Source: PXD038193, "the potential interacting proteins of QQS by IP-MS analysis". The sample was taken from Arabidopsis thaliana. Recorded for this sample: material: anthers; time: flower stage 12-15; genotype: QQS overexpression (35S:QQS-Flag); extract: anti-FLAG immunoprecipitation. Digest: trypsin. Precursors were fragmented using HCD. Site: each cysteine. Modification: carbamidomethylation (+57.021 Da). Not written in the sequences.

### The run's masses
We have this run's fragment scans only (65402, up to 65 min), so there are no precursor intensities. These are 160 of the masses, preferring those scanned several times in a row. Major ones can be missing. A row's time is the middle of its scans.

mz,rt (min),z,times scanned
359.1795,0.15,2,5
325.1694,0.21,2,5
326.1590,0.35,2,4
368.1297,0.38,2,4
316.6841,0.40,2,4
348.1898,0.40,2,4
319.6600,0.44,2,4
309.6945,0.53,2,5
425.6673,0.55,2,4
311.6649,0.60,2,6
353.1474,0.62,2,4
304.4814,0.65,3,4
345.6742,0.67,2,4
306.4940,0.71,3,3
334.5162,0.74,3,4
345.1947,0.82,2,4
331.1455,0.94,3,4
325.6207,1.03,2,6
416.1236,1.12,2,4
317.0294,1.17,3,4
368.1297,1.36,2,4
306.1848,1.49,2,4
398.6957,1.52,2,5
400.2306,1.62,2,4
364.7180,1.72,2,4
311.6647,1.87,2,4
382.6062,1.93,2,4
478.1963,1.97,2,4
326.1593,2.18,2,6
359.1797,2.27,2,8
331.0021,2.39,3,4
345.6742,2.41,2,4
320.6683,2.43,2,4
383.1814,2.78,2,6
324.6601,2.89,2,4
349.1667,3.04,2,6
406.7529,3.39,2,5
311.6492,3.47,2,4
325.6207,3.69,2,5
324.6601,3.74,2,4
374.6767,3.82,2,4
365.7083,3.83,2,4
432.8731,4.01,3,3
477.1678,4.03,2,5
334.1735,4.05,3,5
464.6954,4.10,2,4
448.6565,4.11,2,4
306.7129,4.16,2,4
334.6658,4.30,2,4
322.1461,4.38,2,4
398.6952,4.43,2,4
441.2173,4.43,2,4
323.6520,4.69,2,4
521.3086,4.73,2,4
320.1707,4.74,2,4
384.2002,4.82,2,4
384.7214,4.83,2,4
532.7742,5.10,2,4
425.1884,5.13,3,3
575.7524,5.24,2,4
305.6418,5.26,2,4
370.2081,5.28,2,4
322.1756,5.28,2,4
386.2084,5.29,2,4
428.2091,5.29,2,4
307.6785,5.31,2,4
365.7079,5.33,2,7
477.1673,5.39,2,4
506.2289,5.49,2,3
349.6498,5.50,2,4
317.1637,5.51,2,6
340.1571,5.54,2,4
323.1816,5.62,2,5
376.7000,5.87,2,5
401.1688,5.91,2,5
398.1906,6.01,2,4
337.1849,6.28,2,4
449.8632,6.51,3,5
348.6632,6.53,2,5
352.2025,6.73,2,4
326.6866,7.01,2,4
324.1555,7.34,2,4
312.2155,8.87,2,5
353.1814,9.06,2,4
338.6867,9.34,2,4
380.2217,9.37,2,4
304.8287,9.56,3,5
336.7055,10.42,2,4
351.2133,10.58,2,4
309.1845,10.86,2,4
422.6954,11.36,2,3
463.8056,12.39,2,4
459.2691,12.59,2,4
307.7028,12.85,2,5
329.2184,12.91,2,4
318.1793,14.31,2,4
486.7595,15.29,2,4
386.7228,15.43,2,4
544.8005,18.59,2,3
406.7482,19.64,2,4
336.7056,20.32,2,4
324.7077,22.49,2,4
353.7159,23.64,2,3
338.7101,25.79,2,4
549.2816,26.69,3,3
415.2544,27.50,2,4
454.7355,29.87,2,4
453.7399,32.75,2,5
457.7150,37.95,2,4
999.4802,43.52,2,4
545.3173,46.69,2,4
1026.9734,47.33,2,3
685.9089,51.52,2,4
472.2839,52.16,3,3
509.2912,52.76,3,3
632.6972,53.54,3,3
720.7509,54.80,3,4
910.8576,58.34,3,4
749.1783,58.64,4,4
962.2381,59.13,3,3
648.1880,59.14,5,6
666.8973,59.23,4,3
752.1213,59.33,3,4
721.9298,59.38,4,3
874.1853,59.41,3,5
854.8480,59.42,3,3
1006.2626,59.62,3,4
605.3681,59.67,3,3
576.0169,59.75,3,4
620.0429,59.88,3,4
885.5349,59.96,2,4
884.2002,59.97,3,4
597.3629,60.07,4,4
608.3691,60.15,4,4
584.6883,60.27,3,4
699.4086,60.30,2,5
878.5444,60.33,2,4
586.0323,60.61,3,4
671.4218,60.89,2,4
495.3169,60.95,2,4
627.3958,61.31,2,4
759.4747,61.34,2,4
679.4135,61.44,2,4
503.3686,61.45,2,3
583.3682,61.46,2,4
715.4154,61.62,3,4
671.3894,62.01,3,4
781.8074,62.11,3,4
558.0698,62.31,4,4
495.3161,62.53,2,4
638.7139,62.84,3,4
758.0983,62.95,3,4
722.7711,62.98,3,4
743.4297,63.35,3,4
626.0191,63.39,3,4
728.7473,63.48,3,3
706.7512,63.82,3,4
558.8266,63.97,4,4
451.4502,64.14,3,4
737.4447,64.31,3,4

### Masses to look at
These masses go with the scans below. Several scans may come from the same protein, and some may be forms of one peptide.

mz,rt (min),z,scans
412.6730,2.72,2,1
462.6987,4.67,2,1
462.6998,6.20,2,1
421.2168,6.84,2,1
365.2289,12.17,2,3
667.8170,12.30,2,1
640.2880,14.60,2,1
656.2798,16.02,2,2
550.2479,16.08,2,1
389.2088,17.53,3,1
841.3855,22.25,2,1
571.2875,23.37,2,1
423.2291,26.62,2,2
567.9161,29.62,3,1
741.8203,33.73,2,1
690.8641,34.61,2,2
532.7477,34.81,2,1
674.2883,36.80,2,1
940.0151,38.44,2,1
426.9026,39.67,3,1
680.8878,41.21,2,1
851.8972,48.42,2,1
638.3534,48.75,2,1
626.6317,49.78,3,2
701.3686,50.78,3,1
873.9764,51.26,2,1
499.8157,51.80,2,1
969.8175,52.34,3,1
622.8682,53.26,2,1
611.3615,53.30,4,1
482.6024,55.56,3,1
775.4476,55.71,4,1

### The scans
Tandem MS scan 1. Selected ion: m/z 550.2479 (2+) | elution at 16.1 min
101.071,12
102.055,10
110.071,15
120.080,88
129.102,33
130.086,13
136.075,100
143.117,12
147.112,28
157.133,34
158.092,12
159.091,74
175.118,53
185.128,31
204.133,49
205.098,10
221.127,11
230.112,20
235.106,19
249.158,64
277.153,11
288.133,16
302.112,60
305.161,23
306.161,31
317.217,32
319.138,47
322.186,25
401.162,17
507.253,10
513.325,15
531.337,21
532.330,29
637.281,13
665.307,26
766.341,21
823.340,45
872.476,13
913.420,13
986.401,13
Assigned peaks: 147.112 (y1 +K), 204.133 (y2 +G), 823.340 (y7), 986.401 (y8 +Y), 277.153 (b2 +LY), 129.102 (y1-H2O), 130.086 (y1-NH3), 249.158 (a2), 102.055 (immonium E), 136.075 (immonium Y)
Top candidate: LYGCCIEGK, 98%
From: Probable LRR receptor-like serine/threonine-protein kinase At1g53440 (At1g53440, C0LGG9) (or a close relative)

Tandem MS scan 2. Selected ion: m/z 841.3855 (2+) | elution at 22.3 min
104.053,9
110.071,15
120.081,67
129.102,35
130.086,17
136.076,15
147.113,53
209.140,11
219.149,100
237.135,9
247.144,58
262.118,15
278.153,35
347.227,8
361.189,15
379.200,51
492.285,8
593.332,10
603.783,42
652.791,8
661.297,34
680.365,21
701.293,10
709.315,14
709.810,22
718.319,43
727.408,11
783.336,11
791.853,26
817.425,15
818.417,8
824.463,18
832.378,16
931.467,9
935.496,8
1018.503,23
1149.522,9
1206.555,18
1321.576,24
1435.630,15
Assigned peaks: 147.113 (y1 +K), 278.153 (y2 +M), 379.200 (y3 +T), 492.285 (y4 +I), 593.332 (y5 +T), 680.365 (y6 +S), 817.425 (y7 +H), 931.467 (y8 +N), 1018.503 (y9 +S), 1206.555 (y11 +GM), 603.783 (y11^2+), 1321.576 (y12 +N(+0.98)), 661.297 (y12^2+), 1435.630 (y13 +N), 718.319 (y13^2+), 791.853 (y14^2+ +F), 247.144 (b2 +VF), 361.189 (b3 +N), 129.102 (y1-H2O), 130.086 (y1-NH3), 709.315 (y13-H2O^2+), 709.810 (y13-NH3^2+), 783.336 (y14-NH3^2+), 219.149 (a2), 832.378 (prec-H2O^2+), 262.118 (internal FN), 104.053 (immonium M), 110.071 (immonium H), 120.081 (immonium F)
Top candidate: VFNN(+0.98)GMSNHSTITMK, 99%
From: Flavone 3'-O-methyltransferase 1 (OMT1, Q9FK25)

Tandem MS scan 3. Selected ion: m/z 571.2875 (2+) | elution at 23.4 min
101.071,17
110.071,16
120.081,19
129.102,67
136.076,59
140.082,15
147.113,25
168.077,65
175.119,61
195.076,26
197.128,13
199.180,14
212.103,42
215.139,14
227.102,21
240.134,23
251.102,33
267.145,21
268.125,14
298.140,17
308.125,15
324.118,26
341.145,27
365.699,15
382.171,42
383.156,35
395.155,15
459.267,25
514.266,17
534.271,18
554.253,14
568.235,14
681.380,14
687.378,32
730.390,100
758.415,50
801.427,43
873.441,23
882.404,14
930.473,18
Assigned peaks: 175.119 (y1 +R), 534.271 (y4 +MLD), 730.390 (y6 +PV), 365.699 (y6^2+), 801.427 (y7 +A), 930.473 (y8 +E), 514.266 (y9^2+ +P), 212.103 (b2 +NP), 341.145 (b3 +E), 195.076 (b2-NH3), 324.118 (b3-NH3), 395.155 (b4-NH3), 298.140 (internal PEA)
Top candidate: NPEAPVMLDR, 99%
From: Flavone 3'-O-methyltransferase 1 (OMT1, Q9FK25)

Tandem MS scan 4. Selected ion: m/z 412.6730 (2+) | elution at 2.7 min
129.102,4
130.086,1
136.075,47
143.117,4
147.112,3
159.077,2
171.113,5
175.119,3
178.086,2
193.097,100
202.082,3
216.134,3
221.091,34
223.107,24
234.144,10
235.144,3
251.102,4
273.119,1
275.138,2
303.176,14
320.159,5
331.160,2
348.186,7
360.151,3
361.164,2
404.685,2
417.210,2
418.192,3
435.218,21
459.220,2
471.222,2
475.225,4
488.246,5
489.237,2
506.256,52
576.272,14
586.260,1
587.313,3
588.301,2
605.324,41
Assigned peaks: none made
Top candidate: unidentified

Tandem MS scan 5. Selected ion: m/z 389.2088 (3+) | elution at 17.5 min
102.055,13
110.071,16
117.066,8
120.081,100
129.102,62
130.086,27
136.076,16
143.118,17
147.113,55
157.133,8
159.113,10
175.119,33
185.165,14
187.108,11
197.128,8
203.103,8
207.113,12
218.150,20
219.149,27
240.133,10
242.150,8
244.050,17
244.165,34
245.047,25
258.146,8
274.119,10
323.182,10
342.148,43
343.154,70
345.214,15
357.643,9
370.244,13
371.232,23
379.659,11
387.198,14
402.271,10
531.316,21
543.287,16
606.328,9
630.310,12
Assigned peaks: 147.113 (y1 +K), 218.150 (y2 +A), 402.271 (y4 +AL), 531.316 (y5 +E), 129.102 (y1-H2O), 130.086 (y1-NH3), 203.103 (a2), 102.055 (immonium E), 120.081 (immonium F)
Top candidate: TEKEFEALAK, 90%
From: Flavone 3'-O-methyltransferase 1 (OMT1, Q9FK25)

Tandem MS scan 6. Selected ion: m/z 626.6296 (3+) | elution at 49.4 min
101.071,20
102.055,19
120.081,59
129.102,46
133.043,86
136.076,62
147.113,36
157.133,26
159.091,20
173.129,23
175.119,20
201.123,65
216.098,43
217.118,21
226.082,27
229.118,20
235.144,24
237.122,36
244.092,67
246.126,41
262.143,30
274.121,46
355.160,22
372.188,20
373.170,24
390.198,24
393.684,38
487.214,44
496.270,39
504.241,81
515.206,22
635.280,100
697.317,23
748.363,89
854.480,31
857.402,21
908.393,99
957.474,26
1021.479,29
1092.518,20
Assigned peaks: 147.113 (y1 +K), 262.143 (y2 +D), 390.198 (y3 +Q), 504.241 (y4 +N), 635.280 (y5 +M), 748.363 (y6 +L), 908.393 (y7 +C), 1021.479 (y8 +L), 1092.518 (y9 +A), 244.092 (b2 +NE), 515.206 (b5 +DGV), 857.402 (b9), 129.102 (y1-H2O), 372.188 (y3-H2O), 373.170 (y3-NH3), 487.214 (y4-NH3), 226.082 (b2-H2O), 697.317 (b7-H2O), 216.098 (a2), 173.129 (internal SI-CO), 201.123 (internal SI), 246.126 (internal LC-CO), 274.121 (internal LC), 101.071 (immonium Q), 102.055 (immonium E), 133.043 (immonium C(cam))
Top candidate: NEDGVSIAALCLMNQDK, 99%
From: Flavone 3'-O-methyltransferase 1 (OMT1, Q9FK25)

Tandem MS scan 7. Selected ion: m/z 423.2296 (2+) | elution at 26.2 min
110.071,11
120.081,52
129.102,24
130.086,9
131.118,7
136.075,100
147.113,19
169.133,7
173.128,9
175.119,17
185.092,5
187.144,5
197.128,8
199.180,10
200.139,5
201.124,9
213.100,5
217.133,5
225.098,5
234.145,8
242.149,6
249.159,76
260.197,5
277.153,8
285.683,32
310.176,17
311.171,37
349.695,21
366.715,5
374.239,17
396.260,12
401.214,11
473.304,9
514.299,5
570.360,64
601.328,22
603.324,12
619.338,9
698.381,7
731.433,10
Assigned peaks: 175.119 (y1 +R), 401.214 (y3 +PE), 514.299 (y4 +L), 601.328 (y5 +S), 698.381 (y6 +P), 349.695 (y6^2+), 217.133 (a2), 120.081 (immonium F)
Top candidate: FPSLPER, 99%
From: F7A19.31 protein (F7A19.31, Q9XI65)

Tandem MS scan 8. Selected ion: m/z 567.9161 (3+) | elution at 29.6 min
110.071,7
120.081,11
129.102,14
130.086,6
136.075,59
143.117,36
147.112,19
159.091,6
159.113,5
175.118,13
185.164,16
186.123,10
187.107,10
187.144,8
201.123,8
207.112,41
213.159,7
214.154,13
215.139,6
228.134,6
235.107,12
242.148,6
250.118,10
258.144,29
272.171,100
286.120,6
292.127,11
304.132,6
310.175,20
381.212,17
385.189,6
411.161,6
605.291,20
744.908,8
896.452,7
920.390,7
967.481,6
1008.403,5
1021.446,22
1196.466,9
Assigned peaks: 175.118 (y1 +R), 272.171 (y2 +P), 235.107 (b2 +AY), 292.127 (b3 +G), 1196.466 (b11-H2O), 207.112 (a2), 411.161 (internal HGTD), 110.071 (immonium H), 120.081 (immonium F), 136.075 (immonium Y)
Top candidate: AYGMSAFEYHGTDPR, 90%
From: Flavone 3'-O-methyltransferase 1 (OMT1, Q9FK25)

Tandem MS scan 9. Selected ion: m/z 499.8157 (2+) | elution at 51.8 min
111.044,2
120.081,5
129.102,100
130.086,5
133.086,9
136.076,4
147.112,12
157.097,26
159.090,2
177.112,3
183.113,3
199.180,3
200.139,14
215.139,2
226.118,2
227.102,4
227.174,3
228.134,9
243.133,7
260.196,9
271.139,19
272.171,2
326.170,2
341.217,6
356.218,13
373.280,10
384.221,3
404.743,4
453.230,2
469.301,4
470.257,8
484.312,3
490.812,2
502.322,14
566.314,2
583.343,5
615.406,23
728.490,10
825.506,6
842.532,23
Assigned peaks: 147.112 (y1 +K), 260.196 (y2 +L), 373.280 (y3 +L), 502.322 (y4 +E), 615.406 (y5 +I), 728.490 (y6 +L), 842.532 (y7 +N), 157.097 (b2 +GV), 271.139 (b3 +N), 384.221 (b4 +L), 130.086 (y1-NH3), 484.312 (y4-H2O), 825.506 (y7-NH3), 129.102 (a2), 490.812 (prec-H2O^2+), 199.180 (internal LI-CO), 200.139 (internal NL-CO), 215.139 (internal IE-CO), 227.174 (internal LI), 228.134 (internal NL), 243.133 (internal IE), 341.217 (internal NLI), 356.218 (internal LIE), 469.301 (internal LIEL), 470.257 (internal NLIE)
Top candidate: GVNLIELLK, 99%
From: Flavone 3'-O-methyltransferase 1 (OMT1, Q9FK25)

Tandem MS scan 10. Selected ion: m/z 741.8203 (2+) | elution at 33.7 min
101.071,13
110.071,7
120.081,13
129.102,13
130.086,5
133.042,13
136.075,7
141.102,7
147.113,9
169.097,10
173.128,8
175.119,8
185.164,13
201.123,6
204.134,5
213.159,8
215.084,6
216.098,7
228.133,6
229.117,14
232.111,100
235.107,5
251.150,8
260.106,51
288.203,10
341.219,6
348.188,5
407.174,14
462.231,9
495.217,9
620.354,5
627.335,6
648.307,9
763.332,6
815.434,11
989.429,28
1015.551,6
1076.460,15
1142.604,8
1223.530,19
Assigned peaks: 147.113 (y1 +K), 204.134 (y2 +G), 348.188 (y4 +GS), 462.231 (y5 +N), 648.307 (y6 +W), 763.332 (y7 +D), 989.429 (y9 +PE), 495.217 (y9^2+), 1076.460 (y10 +S), 1223.530 (y11 +F), 260.106 (b2 +CV), 407.174 (b3 +F), 129.102 (y1-H2O), 130.086 (y1-NH3), 133.042 (a1), 232.111 (a2), 235.107 (internal FS), 120.081 (immonium F)
Top candidate: CVFSPEDWNGSGK, 99%
From: Phenylalanine--tRNA ligase, chloroplastic/mitochondrial (At3g58140, Q94K73)

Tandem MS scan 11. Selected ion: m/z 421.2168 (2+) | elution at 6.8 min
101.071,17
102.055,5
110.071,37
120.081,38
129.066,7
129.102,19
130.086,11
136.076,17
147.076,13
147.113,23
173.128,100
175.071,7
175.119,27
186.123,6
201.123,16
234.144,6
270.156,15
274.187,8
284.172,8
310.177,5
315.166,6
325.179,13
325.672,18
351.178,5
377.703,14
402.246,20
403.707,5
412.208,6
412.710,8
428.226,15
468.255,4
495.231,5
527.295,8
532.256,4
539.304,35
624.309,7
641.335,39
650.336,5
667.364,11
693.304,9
Assigned peaks: 175.119 (y1 +R), 274.187 (y2 +V), 402.246 (y3 +Q), 539.304 (y4 +H), 270.156 (y4^2+), 667.364 (y5 +Q), 377.703 (y6^2+ +S), 175.071 (b2 +SS), 650.336 (y5-NH3), 325.672 (y5-NH3^2+), 147.076 (a2), 412.208 (prec-H2O^2+), 101.071 (immonium Q), 110.071 (immonium H)
Top candidate: SSQHQVR, 99%
From: Heat shock 70 kDa protein BIP1 (BIP1, Q9LKR3) (or a close relative)

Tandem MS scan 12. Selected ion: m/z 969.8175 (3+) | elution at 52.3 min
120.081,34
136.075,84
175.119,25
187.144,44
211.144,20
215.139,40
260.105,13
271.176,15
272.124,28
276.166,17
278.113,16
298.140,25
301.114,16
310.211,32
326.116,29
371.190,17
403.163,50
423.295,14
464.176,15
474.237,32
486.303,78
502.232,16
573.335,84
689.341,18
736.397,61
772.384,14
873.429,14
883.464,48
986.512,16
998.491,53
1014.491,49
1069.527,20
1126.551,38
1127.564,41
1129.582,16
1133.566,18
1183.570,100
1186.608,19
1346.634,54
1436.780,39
Assigned peaks: 175.119 (y1 +R), 276.166 (y2 +T), 486.303 (y4 +PI), 573.335 (y5 +S), 736.397 (y6 +Y), 883.464 (y7 +F), 998.491 (y8 +D), 1069.527 (y9 +A), 1126.551 (y10 +G), 1183.570 (y11 +G), 1346.634 (y12 +Y), 215.139 (b2 +TL), 689.341 (b7), 1133.566 (b11), 371.190 (b4-H2O), 772.384 (b8-H2O), 873.429 (b9-H2O), 986.512 (b10-H2O), 187.144 (a2), 211.144 (internal PI), 278.113 (internal YGG), 301.114 (internal GGAD), 120.081 (immonium F), 136.075 (immonium Y), 1127.564 (y10 iso1)
Top candidate: TLSSTAQTTIEIDSLYGGADFYSPITR, 99%
From: Heat shock 70 kDa protein 2 (HSP70-2, P22954)
Further peaks fit a co-eluting peptide: MVDGVPLVIPEVNPEAMK [z=2] - 403.163 (b4), 502.232 (b5), 1014.491 (y9), 1436.780 (y13)

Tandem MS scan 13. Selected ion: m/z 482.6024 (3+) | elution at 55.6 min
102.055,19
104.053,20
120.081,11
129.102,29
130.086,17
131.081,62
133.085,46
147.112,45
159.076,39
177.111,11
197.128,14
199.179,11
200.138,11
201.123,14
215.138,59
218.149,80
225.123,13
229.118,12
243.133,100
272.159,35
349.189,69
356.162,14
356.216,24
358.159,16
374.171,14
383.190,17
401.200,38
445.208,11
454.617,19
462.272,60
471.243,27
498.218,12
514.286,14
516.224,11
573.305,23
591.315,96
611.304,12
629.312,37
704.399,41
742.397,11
Assigned peaks: 147.112 (y1 +K), 218.149 (y2 +A), 349.189 (y3 +M), 462.272 (y4 +I), 591.315 (y5 +E), 704.399 (y6 +L), 159.076 (b2 +SA), 272.159 (b3 +L), 401.200 (b4 +E), 514.286 (b5 +L), 629.312 (b6 +D), 742.397 (b7 +L), 129.102 (y1-H2O), 130.086 (y1-NH3), 200.138 (y2-H2O), 201.123 (y2-NH3), 573.305 (y5-H2O), 383.190 (b4-H2O), 611.304 (b6-H2O), 131.081 (a2), 215.138 (internal LE-CO), 225.123 (internal LE-H2O), 229.118 (internal LD), 243.133 (internal LE), 356.162 (internal EIM-H2O), 356.216 (internal LEL), 358.159 (internal ELD), 374.171 (internal EIM), 445.208 (internal EIMA), 471.243 (internal LELD), 102.055 (immonium E), 104.053 (immonium M)
Top candidate: SALELDLLEIMAK, 99%
From: Flavone 3'-O-methyltransferase 1 (OMT1, Q9FK25)

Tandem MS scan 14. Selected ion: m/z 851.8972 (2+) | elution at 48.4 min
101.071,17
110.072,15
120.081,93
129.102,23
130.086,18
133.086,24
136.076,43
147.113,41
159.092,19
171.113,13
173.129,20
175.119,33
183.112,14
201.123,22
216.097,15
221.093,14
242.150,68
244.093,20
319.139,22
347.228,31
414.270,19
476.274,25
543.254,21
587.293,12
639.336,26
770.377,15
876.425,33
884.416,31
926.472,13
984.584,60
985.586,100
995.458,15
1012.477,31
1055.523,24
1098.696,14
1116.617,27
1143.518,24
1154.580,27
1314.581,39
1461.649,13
Assigned peaks: 147.113 (y1 +K), 347.228 (y3 +TV), 476.274 (y4 +E), 639.336 (y5 +Y), 770.377 (y6 +M), 884.416 (y7 +N), 1012.477 (y8 +Q), 1143.518 (y9 +M), 1314.581 (y11 +GN), 1461.649 (y12 +F), 242.150 (b3 +AGI), 129.102 (y1-H2O), 130.086 (y1-NH3), 995.458 (y8-NH3), 543.254 (b6-NH3), 101.071 (a2), 171.113 (internal GI), 173.129 (internal TV-CO), 183.112 (internal TV-H2O), 201.123 (internal TV), 319.139 (internal FGN), 120.081 (immonium F), 136.076 (immonium Y)
Top candidate: AGIFGNMQNMYETVK, 99%
From: Nucleoid-associated protein At2g24020, chloroplastic (STIC2, O82230)

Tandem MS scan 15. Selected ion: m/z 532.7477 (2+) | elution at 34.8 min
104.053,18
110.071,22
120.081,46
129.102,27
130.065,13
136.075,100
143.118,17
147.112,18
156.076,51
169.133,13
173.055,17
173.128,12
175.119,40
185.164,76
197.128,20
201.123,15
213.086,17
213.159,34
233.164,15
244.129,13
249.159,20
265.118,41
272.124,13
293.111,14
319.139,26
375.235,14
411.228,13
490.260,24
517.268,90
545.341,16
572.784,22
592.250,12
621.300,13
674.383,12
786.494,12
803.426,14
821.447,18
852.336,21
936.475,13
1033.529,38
Assigned peaks: 156.076 (y1 +H), 319.139 (y2 +Y), 592.250 (y4 +SW), 852.336 (y6 +ME), 213.159 (b2 +VL), 185.164 (a2), 104.053 (immonium M), 110.071 (immonium H), 136.075 (immonium Y)
Top candidate: VLMESWYH, 95%
From: Flavone 3'-O-methyltransferase 1 (OMT1, Q9FK25)

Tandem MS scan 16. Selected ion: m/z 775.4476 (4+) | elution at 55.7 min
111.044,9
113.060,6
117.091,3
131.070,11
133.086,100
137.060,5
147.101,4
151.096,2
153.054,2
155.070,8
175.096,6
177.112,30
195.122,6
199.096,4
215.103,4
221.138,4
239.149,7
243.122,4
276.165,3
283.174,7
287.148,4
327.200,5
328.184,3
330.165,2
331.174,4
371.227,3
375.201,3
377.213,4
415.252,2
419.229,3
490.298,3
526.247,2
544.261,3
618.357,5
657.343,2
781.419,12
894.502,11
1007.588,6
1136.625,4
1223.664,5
Assigned peaks: none made
Top candidate: not identified

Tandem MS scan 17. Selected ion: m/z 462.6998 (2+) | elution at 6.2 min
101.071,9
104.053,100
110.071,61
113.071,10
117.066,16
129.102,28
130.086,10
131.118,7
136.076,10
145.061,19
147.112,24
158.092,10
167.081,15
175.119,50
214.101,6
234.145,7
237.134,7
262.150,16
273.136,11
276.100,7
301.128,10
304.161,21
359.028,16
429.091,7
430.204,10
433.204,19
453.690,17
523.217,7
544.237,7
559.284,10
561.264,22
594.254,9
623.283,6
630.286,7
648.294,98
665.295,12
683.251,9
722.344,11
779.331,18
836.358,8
Assigned peaks: 147.112 (y1 +K), 523.217 (y4 +DCT), 594.254 (y5 +A), 665.295 (y6 +A), 129.102 (y1-H2O), 130.086 (y1-NH3), 101.071 (a1), 453.690 (prec-H2O^2+), 104.053 (immonium M)
Top candidate: QMAADCTK, 99%
From: Protein transport protein SEC24 A (SEC24A, Q9SFU0)

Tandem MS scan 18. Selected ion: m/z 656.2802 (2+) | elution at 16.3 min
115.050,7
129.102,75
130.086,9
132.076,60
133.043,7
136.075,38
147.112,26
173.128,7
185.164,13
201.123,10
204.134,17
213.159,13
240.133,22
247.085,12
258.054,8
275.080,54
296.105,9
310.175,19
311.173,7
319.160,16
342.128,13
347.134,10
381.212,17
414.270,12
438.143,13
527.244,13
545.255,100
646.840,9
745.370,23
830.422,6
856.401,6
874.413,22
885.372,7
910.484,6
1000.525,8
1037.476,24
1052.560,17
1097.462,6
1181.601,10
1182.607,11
Assigned peaks: 147.112 (y1 +K), 204.134 (y2 +G), 319.160 (y3 +D), 545.255 (y5 +PE), 745.370 (y7 +SL), 874.413 (y8 +E), 1037.476 (y9 +Y), 275.080 (b2 +NC), 438.143 (b3 +Y), 129.102 (y1-H2O), 130.086 (y1-NH3), 527.244 (y5-H2O), 856.401 (y8-H2O), 258.054 (b2-NH3), 247.085 (a2), 173.128 (internal SL-CO), 201.123 (internal SL), 342.128 (internal PED), 133.043 (immonium C(cam)), 136.075 (immonium Y)
Top candidate: NCYESLPEDGK, 99%
From: Flavone 3'-O-methyltransferase 1 (OMT1, Q9FK25)

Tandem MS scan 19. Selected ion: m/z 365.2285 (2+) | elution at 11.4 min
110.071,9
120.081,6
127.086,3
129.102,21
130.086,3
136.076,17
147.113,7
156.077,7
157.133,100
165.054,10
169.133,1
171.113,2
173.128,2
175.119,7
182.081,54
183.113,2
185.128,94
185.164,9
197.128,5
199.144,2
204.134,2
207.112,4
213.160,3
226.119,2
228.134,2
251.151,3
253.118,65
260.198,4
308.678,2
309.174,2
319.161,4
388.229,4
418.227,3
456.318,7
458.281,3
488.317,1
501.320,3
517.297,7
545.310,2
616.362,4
Assigned peaks: none made
Top candidate: unidentified

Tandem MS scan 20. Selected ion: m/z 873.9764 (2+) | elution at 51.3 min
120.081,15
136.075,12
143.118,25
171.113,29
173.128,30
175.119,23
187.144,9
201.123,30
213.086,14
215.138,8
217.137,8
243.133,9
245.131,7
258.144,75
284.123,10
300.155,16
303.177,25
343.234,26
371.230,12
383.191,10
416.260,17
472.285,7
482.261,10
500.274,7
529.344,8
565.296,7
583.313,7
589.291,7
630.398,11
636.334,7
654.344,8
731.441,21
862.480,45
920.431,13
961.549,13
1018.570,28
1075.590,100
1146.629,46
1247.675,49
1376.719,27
Assigned peaks: 175.119 (y1 +R), 303.177 (y2 +Q), 416.260 (y3 +I), 529.344 (y4 +L), 630.398 (y5 +T), 731.441 (y6 +T), 862.480 (y7 +M), 961.549 (y8 +V), 1018.570 (y9 +G), 1075.590 (y10 +G), 1146.629 (y11 +A), 1247.675 (y12 +T), 1376.719 (y13 +E), 201.123 (b2 +SL), 258.144 (b3 +G), 371.230 (b4 +L), 500.274 (b5 +E), 482.261 (b5-H2O), 583.313 (b6-H2O), 654.344 (b7-H2O), 173.128 (a2), 343.234 (a4), 143.118 (internal LG-CO), 171.113 (internal LG), 187.144 (internal TL-CO), 215.138 (internal TL), 243.133 (internal LE), 300.155 (internal GLE)
Top candidate: SLGLETAGGVMTTLIQR, 99%
From: Heat shock 70 kDa protein 2 (HSP70-2, P22954)

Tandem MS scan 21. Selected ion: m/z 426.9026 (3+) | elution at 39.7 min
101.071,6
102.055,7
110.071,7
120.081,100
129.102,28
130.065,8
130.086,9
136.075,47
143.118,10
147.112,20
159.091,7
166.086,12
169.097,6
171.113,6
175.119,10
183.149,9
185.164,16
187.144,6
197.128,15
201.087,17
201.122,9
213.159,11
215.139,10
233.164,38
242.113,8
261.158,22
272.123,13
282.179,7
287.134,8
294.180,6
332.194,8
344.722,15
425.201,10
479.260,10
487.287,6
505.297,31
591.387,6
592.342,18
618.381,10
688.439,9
Assigned peaks: 147.112 (y1 +K), 505.297 (y5), 618.381 (y6 +L), 129.102 (y1-H2O), 130.086 (y1-NH3), 487.287 (y5-H2O), 425.201 (b4-H2O), 102.055 (a1), 215.139 (a2), 272.123 (internal AEA), 332.194 (internal AFL), 120.081 (immonium F)
Top candidate: EIAEAFLGTTVK, 90%
From: Heat shock 70 kDa protein 2 (HSP70-2, P22954)

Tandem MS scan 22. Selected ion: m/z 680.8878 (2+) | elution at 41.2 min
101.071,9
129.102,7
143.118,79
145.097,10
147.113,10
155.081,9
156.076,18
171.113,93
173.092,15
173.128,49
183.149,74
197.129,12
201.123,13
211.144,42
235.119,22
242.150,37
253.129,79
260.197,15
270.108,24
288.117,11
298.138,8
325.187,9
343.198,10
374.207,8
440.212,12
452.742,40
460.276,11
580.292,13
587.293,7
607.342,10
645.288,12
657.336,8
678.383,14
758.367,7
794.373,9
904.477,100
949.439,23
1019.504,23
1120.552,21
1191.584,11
Assigned peaks: none made
Top candidate: no peptide assigned

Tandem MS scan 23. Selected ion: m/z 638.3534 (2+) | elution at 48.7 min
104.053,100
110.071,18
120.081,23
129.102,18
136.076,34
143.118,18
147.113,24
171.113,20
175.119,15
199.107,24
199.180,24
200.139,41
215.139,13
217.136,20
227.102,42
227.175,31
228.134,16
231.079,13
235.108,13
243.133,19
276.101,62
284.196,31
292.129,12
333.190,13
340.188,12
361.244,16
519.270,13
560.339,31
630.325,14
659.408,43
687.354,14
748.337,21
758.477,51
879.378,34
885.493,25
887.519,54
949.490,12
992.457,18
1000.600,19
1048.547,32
Assigned peaks: 147.113 (y1 +K), 361.244 (y3 +TI), 560.339 (y5 +AQ), 659.408 (y6 +V), 758.477 (y7 +V), 887.519 (y8 +E), 1000.600 (y9 +L), 276.101 (b3 +SGM), 129.102 (y1-H2O), 104.053 (immonium M)
Top candidate: SGMLEVVAQTIK, 99%
From: Protein transport protein SEC24 A (SEC24A, Q9SFU0)

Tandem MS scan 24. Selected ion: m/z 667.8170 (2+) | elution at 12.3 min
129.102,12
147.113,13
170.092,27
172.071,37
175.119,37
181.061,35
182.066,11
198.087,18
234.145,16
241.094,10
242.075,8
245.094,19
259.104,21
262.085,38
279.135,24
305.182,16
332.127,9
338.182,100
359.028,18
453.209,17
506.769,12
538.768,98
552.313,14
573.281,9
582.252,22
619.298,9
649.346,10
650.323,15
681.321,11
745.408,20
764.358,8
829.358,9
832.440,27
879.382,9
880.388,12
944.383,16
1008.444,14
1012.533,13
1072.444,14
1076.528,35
Assigned peaks: 147.113 (y1 +K), 234.145 (y2 +S), 305.182 (y3 +A), 745.408 (y7), 832.440 (y8 +S), 1076.528 (y10 +PM(+15.99)), 538.768 (y10^2+), 172.071 (b2 +NG), 259.104 (b3 +S), 129.102 (y1-H2O), 1012.533 (y10-CH4SO), 506.769 (y10-CH4SO^2+), 573.281 (y11-H2O^2+), 241.094 (b3-H2O), 242.075 (b3-NH3), 332.127 (internal SPM(+15.99))
Top candidate: NGSPM(+15.99)SPTEIASK, 99%
From: Flavone 3'-O-methyltransferase 1 (OMT1, Q9FK25)

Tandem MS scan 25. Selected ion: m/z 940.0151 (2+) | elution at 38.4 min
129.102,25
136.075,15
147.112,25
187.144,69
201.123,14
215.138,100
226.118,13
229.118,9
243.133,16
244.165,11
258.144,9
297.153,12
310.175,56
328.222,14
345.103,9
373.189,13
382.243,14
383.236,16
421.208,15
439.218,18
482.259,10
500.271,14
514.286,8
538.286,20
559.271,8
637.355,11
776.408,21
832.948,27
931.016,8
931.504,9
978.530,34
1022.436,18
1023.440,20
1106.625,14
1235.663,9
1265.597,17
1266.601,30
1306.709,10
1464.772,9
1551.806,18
Assigned peaks: 147.112 (y1 +K), 310.175 (y2 +Y), 439.218 (y3 +E), 538.286 (y4 +V), 637.355 (y5 +V), 978.530 (y8 +PMI), 1106.625 (y9 +K), 1235.663 (y10 +E), 1306.709 (y11 +A), 1464.772 (y13 +GT), 1551.806 (y14 +S), 776.408 (y14^2+), 832.948 (y15^2+ +I), 215.138 (b2 +TI), 328.222 (b3 +I), 129.102 (y1-H2O), 421.208 (y3-H2O), 187.144 (a2), 931.016 (prec-H2O^2+), 931.504 (prec-NH3^2+), 201.123 (internal IS), 229.118 (internal VE), 258.144 (internal EK), 136.075 (immonium Y)
Top candidate: TIISGTAEKPMIVVEYK, 99%
From: Heat shock 70 kDa protein 2 (HSP70-2, P22954)

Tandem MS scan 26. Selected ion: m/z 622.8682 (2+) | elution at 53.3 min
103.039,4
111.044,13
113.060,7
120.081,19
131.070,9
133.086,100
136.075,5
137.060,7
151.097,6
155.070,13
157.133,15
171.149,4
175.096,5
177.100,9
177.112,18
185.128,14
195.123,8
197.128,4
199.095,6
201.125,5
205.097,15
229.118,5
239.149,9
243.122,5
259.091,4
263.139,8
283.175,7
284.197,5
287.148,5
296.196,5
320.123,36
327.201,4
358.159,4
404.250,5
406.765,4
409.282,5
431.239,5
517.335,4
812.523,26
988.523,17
Assigned peaks: 404.250 (y4), 517.335 (y5 +L), 812.523 (y8 +PVV), 406.765 (y8^2+), 205.097 (b2 +GF), 320.123 (b3 +D), 177.100 (a2), 284.197 (internal LLG), 296.196 (internal PVV), 409.282 (internal LPVV), 120.081 (immonium F)
Top candidate: GFDLPVVLLGSK, 90%
From: 4-coumarate--CoA ligase-like 7 (4CLL7, Q9M0X9)

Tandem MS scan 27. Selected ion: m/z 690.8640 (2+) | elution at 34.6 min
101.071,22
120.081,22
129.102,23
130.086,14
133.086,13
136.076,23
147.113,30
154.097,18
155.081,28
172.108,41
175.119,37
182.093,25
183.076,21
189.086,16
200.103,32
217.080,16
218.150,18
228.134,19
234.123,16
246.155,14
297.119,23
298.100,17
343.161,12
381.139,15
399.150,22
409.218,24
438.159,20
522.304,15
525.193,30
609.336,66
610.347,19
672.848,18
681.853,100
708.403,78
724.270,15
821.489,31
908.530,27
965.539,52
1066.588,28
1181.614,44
Assigned peaks: 175.119 (y1 +R), 246.155 (y2 +A), 409.218 (y3 +Y), 522.304 (y4 +L), 609.336 (y5 +S), 708.403 (y6 +V), 821.489 (y7 +I), 965.539 (y9 +GS), 1066.588 (y10 +T), 1181.614 (y11 +D), 200.103 (b2 +QA), 182.093 (b2-H2O), 183.076 (b2-NH3), 297.119 (b3-H2O), 298.100 (b3-NH3), 399.150 (b4-NH3), 101.071 (a1), 172.108 (a2), 681.853 (prec-H2O^2+), 189.086 (internal DT-CO), 217.080 (internal DT), 136.076 (immonium Y)
Top candidate: QADTGSIVSLYAR, 90%
From: Protein transport protein SEC24 A (SEC24A, Q9SFU0)

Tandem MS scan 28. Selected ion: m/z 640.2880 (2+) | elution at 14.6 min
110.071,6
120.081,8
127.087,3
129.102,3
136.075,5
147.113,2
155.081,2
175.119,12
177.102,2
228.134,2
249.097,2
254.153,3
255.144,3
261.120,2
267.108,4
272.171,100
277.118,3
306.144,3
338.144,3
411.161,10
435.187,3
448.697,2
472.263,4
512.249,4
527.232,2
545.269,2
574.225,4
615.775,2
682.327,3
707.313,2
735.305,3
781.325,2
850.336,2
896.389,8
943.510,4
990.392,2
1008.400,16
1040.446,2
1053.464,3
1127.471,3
Assigned peaks: 175.119 (y1 +R), 272.171 (y2 +P), 545.269 (y5 +GTD), 682.327 (y6 +H), 306.144 (b3 +SAF), 435.187 (b4 +E), 735.305 (b6 +YH), 1008.400 (b9 +GTD), 255.144 (y2-NH3), 990.392 (b9-H2O), 707.313 (a6), 277.118 (internal FE), 411.161 (internal HGTD), 110.071 (immonium H), 120.081 (immonium F), 136.075 (immonium Y)
Top candidate: SAFEYHGTDPR, 99%
From: Flavone 3'-O-methyltransferase 1 (OMT1, Q9FK25)

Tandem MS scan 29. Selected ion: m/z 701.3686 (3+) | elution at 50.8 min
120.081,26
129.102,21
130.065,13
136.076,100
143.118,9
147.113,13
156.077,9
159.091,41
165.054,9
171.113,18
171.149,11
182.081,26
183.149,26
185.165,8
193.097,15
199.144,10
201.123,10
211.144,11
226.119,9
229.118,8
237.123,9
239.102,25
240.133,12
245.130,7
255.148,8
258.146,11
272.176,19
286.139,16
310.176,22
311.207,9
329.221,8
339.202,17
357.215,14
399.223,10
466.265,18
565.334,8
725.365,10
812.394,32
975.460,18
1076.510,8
Assigned peaks: 147.113 (y1 +K), 310.176 (y2 +Y), 466.265 (y4 +GV), 565.334 (y5 +V), 725.365 (y6 +C), 812.394 (y7 +S), 975.460 (y8 +Y), 1076.510 (y9 +T), 171.113 (b2 +LG), 258.146 (b3 +S), 357.215 (b4 +V), 129.102 (y1-H2O), 240.133 (b3-H2O), 339.202 (b4-H2O), 143.118 (a2), 329.221 (a4), 201.123 (internal ID-CO), 229.118 (internal ID), 286.139 (internal GID), 399.223 (internal IGID), 136.076 (immonium Y)
Top candidate: LGSVIGIDLGTTYSCVGVYK, 99%
From: Heat shock 70 kDa protein BIP1 (BIP1, Q9LKR3) (or a close relative)

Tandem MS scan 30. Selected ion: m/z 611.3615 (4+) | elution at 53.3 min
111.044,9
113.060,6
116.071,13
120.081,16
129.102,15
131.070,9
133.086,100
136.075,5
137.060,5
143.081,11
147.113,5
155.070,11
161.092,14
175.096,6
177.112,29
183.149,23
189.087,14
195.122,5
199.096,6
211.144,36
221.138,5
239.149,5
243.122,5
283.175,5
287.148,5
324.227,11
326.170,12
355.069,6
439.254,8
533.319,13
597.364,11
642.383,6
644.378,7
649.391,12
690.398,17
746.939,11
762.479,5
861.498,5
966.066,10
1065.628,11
Assigned peaks: 147.113 (y1 +K), 642.383 (y6), 1065.628 (y10), 533.319 (y10^2+), 597.364 (y11^2+ +K), 690.398 (y13^2+ +AD), 746.939 (y14^2+ +L), 966.066 (y18^2+), 644.378 (y18^3+), 189.087 (b2 +ST), 129.102 (y1-H2O), 161.092 (a2), 324.227 (internal PLL), 326.170 (internal PLD), 439.254 (internal LPLD), 649.391 (internal PLLPLD)
Top candidate: STPLLPLDILADKPPTKPLDVAK, 90%
From: Translocon-associated protein subunit beta (AXX17_At5g13480, A0A178UED6)

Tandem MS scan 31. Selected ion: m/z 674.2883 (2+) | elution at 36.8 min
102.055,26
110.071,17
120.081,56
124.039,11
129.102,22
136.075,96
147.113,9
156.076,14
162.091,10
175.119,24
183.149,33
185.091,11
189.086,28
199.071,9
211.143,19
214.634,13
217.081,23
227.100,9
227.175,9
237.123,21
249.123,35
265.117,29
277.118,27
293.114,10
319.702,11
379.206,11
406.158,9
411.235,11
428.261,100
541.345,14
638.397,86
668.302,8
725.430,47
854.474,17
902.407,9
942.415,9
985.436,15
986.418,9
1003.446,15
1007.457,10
Assigned peaks: 175.119 (y1 +R), 942.415 (y7), 277.118 (b2 +FE), 406.158 (b3 +E), 1007.457 (y8-CH4SO), 249.123 (a2), 102.055 (immonium E), 120.081 (immonium F)
Top candidate: FEEM(+15.99)NMDLFR, 50%; or FEEMNM(+15.99)DLFR, 35%
From: Heat shock 70 kDa protein 2 (HSP70-2, P22954) (or a close relative)
Further peaks fit a co-eluting peptide: SESINHSFTYESPLPVGR [z=3] - 217.081 (b2), 428.261 (y4), 541.345 (y5), 638.397 (y6), 668.302 (b6), 725.430 (y7), 854.474 (y8), 1003.446 (b9)

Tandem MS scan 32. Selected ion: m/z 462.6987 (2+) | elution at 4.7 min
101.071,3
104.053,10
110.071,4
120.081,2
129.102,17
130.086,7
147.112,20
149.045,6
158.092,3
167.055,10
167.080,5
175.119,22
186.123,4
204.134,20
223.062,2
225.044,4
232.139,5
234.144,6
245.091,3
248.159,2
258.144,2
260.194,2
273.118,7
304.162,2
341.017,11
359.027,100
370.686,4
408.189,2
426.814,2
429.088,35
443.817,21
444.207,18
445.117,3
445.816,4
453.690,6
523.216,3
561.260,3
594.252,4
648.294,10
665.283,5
The same precursor as scan 17, but 2 min earlier. Shared peaks include scan 17's y1, y4, y5 and y6.
Assigned peaks: 147.112 (y1 +K), 248.159 (y2 +T), 408.189 (y3 +C), 523.216 (y4 +D), 594.252 (y5 +A), 665.283 (y6 +A), 129.102 (y1-H2O), 130.086 (y1-NH3), 101.071 (a1), 453.690 (prec-H2O^2+), 104.053 (immonium M)
Top candidate: QMAADCTK, 99%
From: Protein transport protein SEC24 A (SEC24A, Q9SFU0)

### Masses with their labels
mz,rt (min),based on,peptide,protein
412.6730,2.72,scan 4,not assigned,-
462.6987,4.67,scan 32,QMAADCTK,SEC24A
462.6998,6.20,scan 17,QMAADCTK,SEC24A
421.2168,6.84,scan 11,SSQHQVR,BIP1 (or a close relative)
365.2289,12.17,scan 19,not assigned,-
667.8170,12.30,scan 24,NGSPM(+15.99)SPTEIASK,OMT1
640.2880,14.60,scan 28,SAFEYHGTDPR,OMT1
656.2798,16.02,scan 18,NCYESLPEDGK,OMT1
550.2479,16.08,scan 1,LYGCCIEGK,At1g53440 (or a close relative)
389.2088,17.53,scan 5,TEKEFEALAK,OMT1
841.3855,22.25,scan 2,VFNN(+0.98)GMSNHSTITMK,OMT1
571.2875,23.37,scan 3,NPEAPVMLDR,OMT1
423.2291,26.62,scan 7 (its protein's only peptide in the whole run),FPSLPER,F7A19.31 (rests on one peptide)
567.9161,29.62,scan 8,AYGMSAFEYHGTDPR,OMT1
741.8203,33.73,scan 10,CVFSPEDWNGSGK,At3g58140
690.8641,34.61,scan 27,QADTGSIVSLYAR,SEC24A
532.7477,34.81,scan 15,VLMESWYH,OMT1
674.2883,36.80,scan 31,FEEM(+15.99)NMDLFR (site uncertain),HSP70-2 (or a close relative)
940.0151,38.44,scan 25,TIISGTAEKPMIVVEYK,HSP70-2
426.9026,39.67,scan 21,EIAEAFLGTTVK,HSP70-2
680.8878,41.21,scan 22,not assigned,-
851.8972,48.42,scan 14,AGIFGNMQNMYETVK,STIC2
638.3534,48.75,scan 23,SGMLEVVAQTIK,SEC24A
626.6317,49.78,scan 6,NEDGVSIAALCLMNQDK,OMT1
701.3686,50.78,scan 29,LGSVIGIDLGTTYSCVGVYK,BIP1 (or a close relative)
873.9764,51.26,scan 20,SLGLETAGGVMTTLIQR,HSP70-2
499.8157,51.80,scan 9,GVNLIELLK,OMT1
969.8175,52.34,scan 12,TLSSTAQTTIEIDSLYGGADFYSPITR,HSP70-2
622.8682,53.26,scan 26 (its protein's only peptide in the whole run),GFDLPVVLLGSK,4CLL7 (rests on one peptide)
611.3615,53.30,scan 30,STPLLPLDILADKPPTKPLDVAK,Translocon-associated protein subunit beta (A0A178UED6)
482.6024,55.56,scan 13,SALELDLLEIMAK,OMT1
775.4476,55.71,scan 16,not assigned,-

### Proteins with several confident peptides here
- Scans 2, 3, 5, 6, 8, 9, 13, 15, 18, 24 and 28: 11 peptides of Flavone 3'-O-methyltransferase 1 (OMT1, Q9FK25). These scans cover residues 38-63, 68-77, 116-140, 155-169, 173-187, 280-290, 329-338 and 353-361 of its 363 residues.
- Scans 11 and 29: 2 peptides of Heat shock 70 kDa protein BIP1 (BIP1, Q9LKR3). These scans cover residues 34-53 and 306-312 of its 669 residues. Each could also come from a close relative.
- Scans 12, 20, 21, 25 and 31: 5 peptides of Heat shock 70 kDa protein 2 (HSP70-2, P22954). These scans cover residues 96-112, 133-144, 279-305, 308-317 and 406-422 of its 653 residues. 1 of the peptides could also come from a close relative.
- Scans 17, 23, 27 and 32: 3 peptides of Protein transport protein SEC24 A (SEC24A, Q9SFU0). These scans cover residues 461-472, 619-626 and 778-790 of its 1038 residues.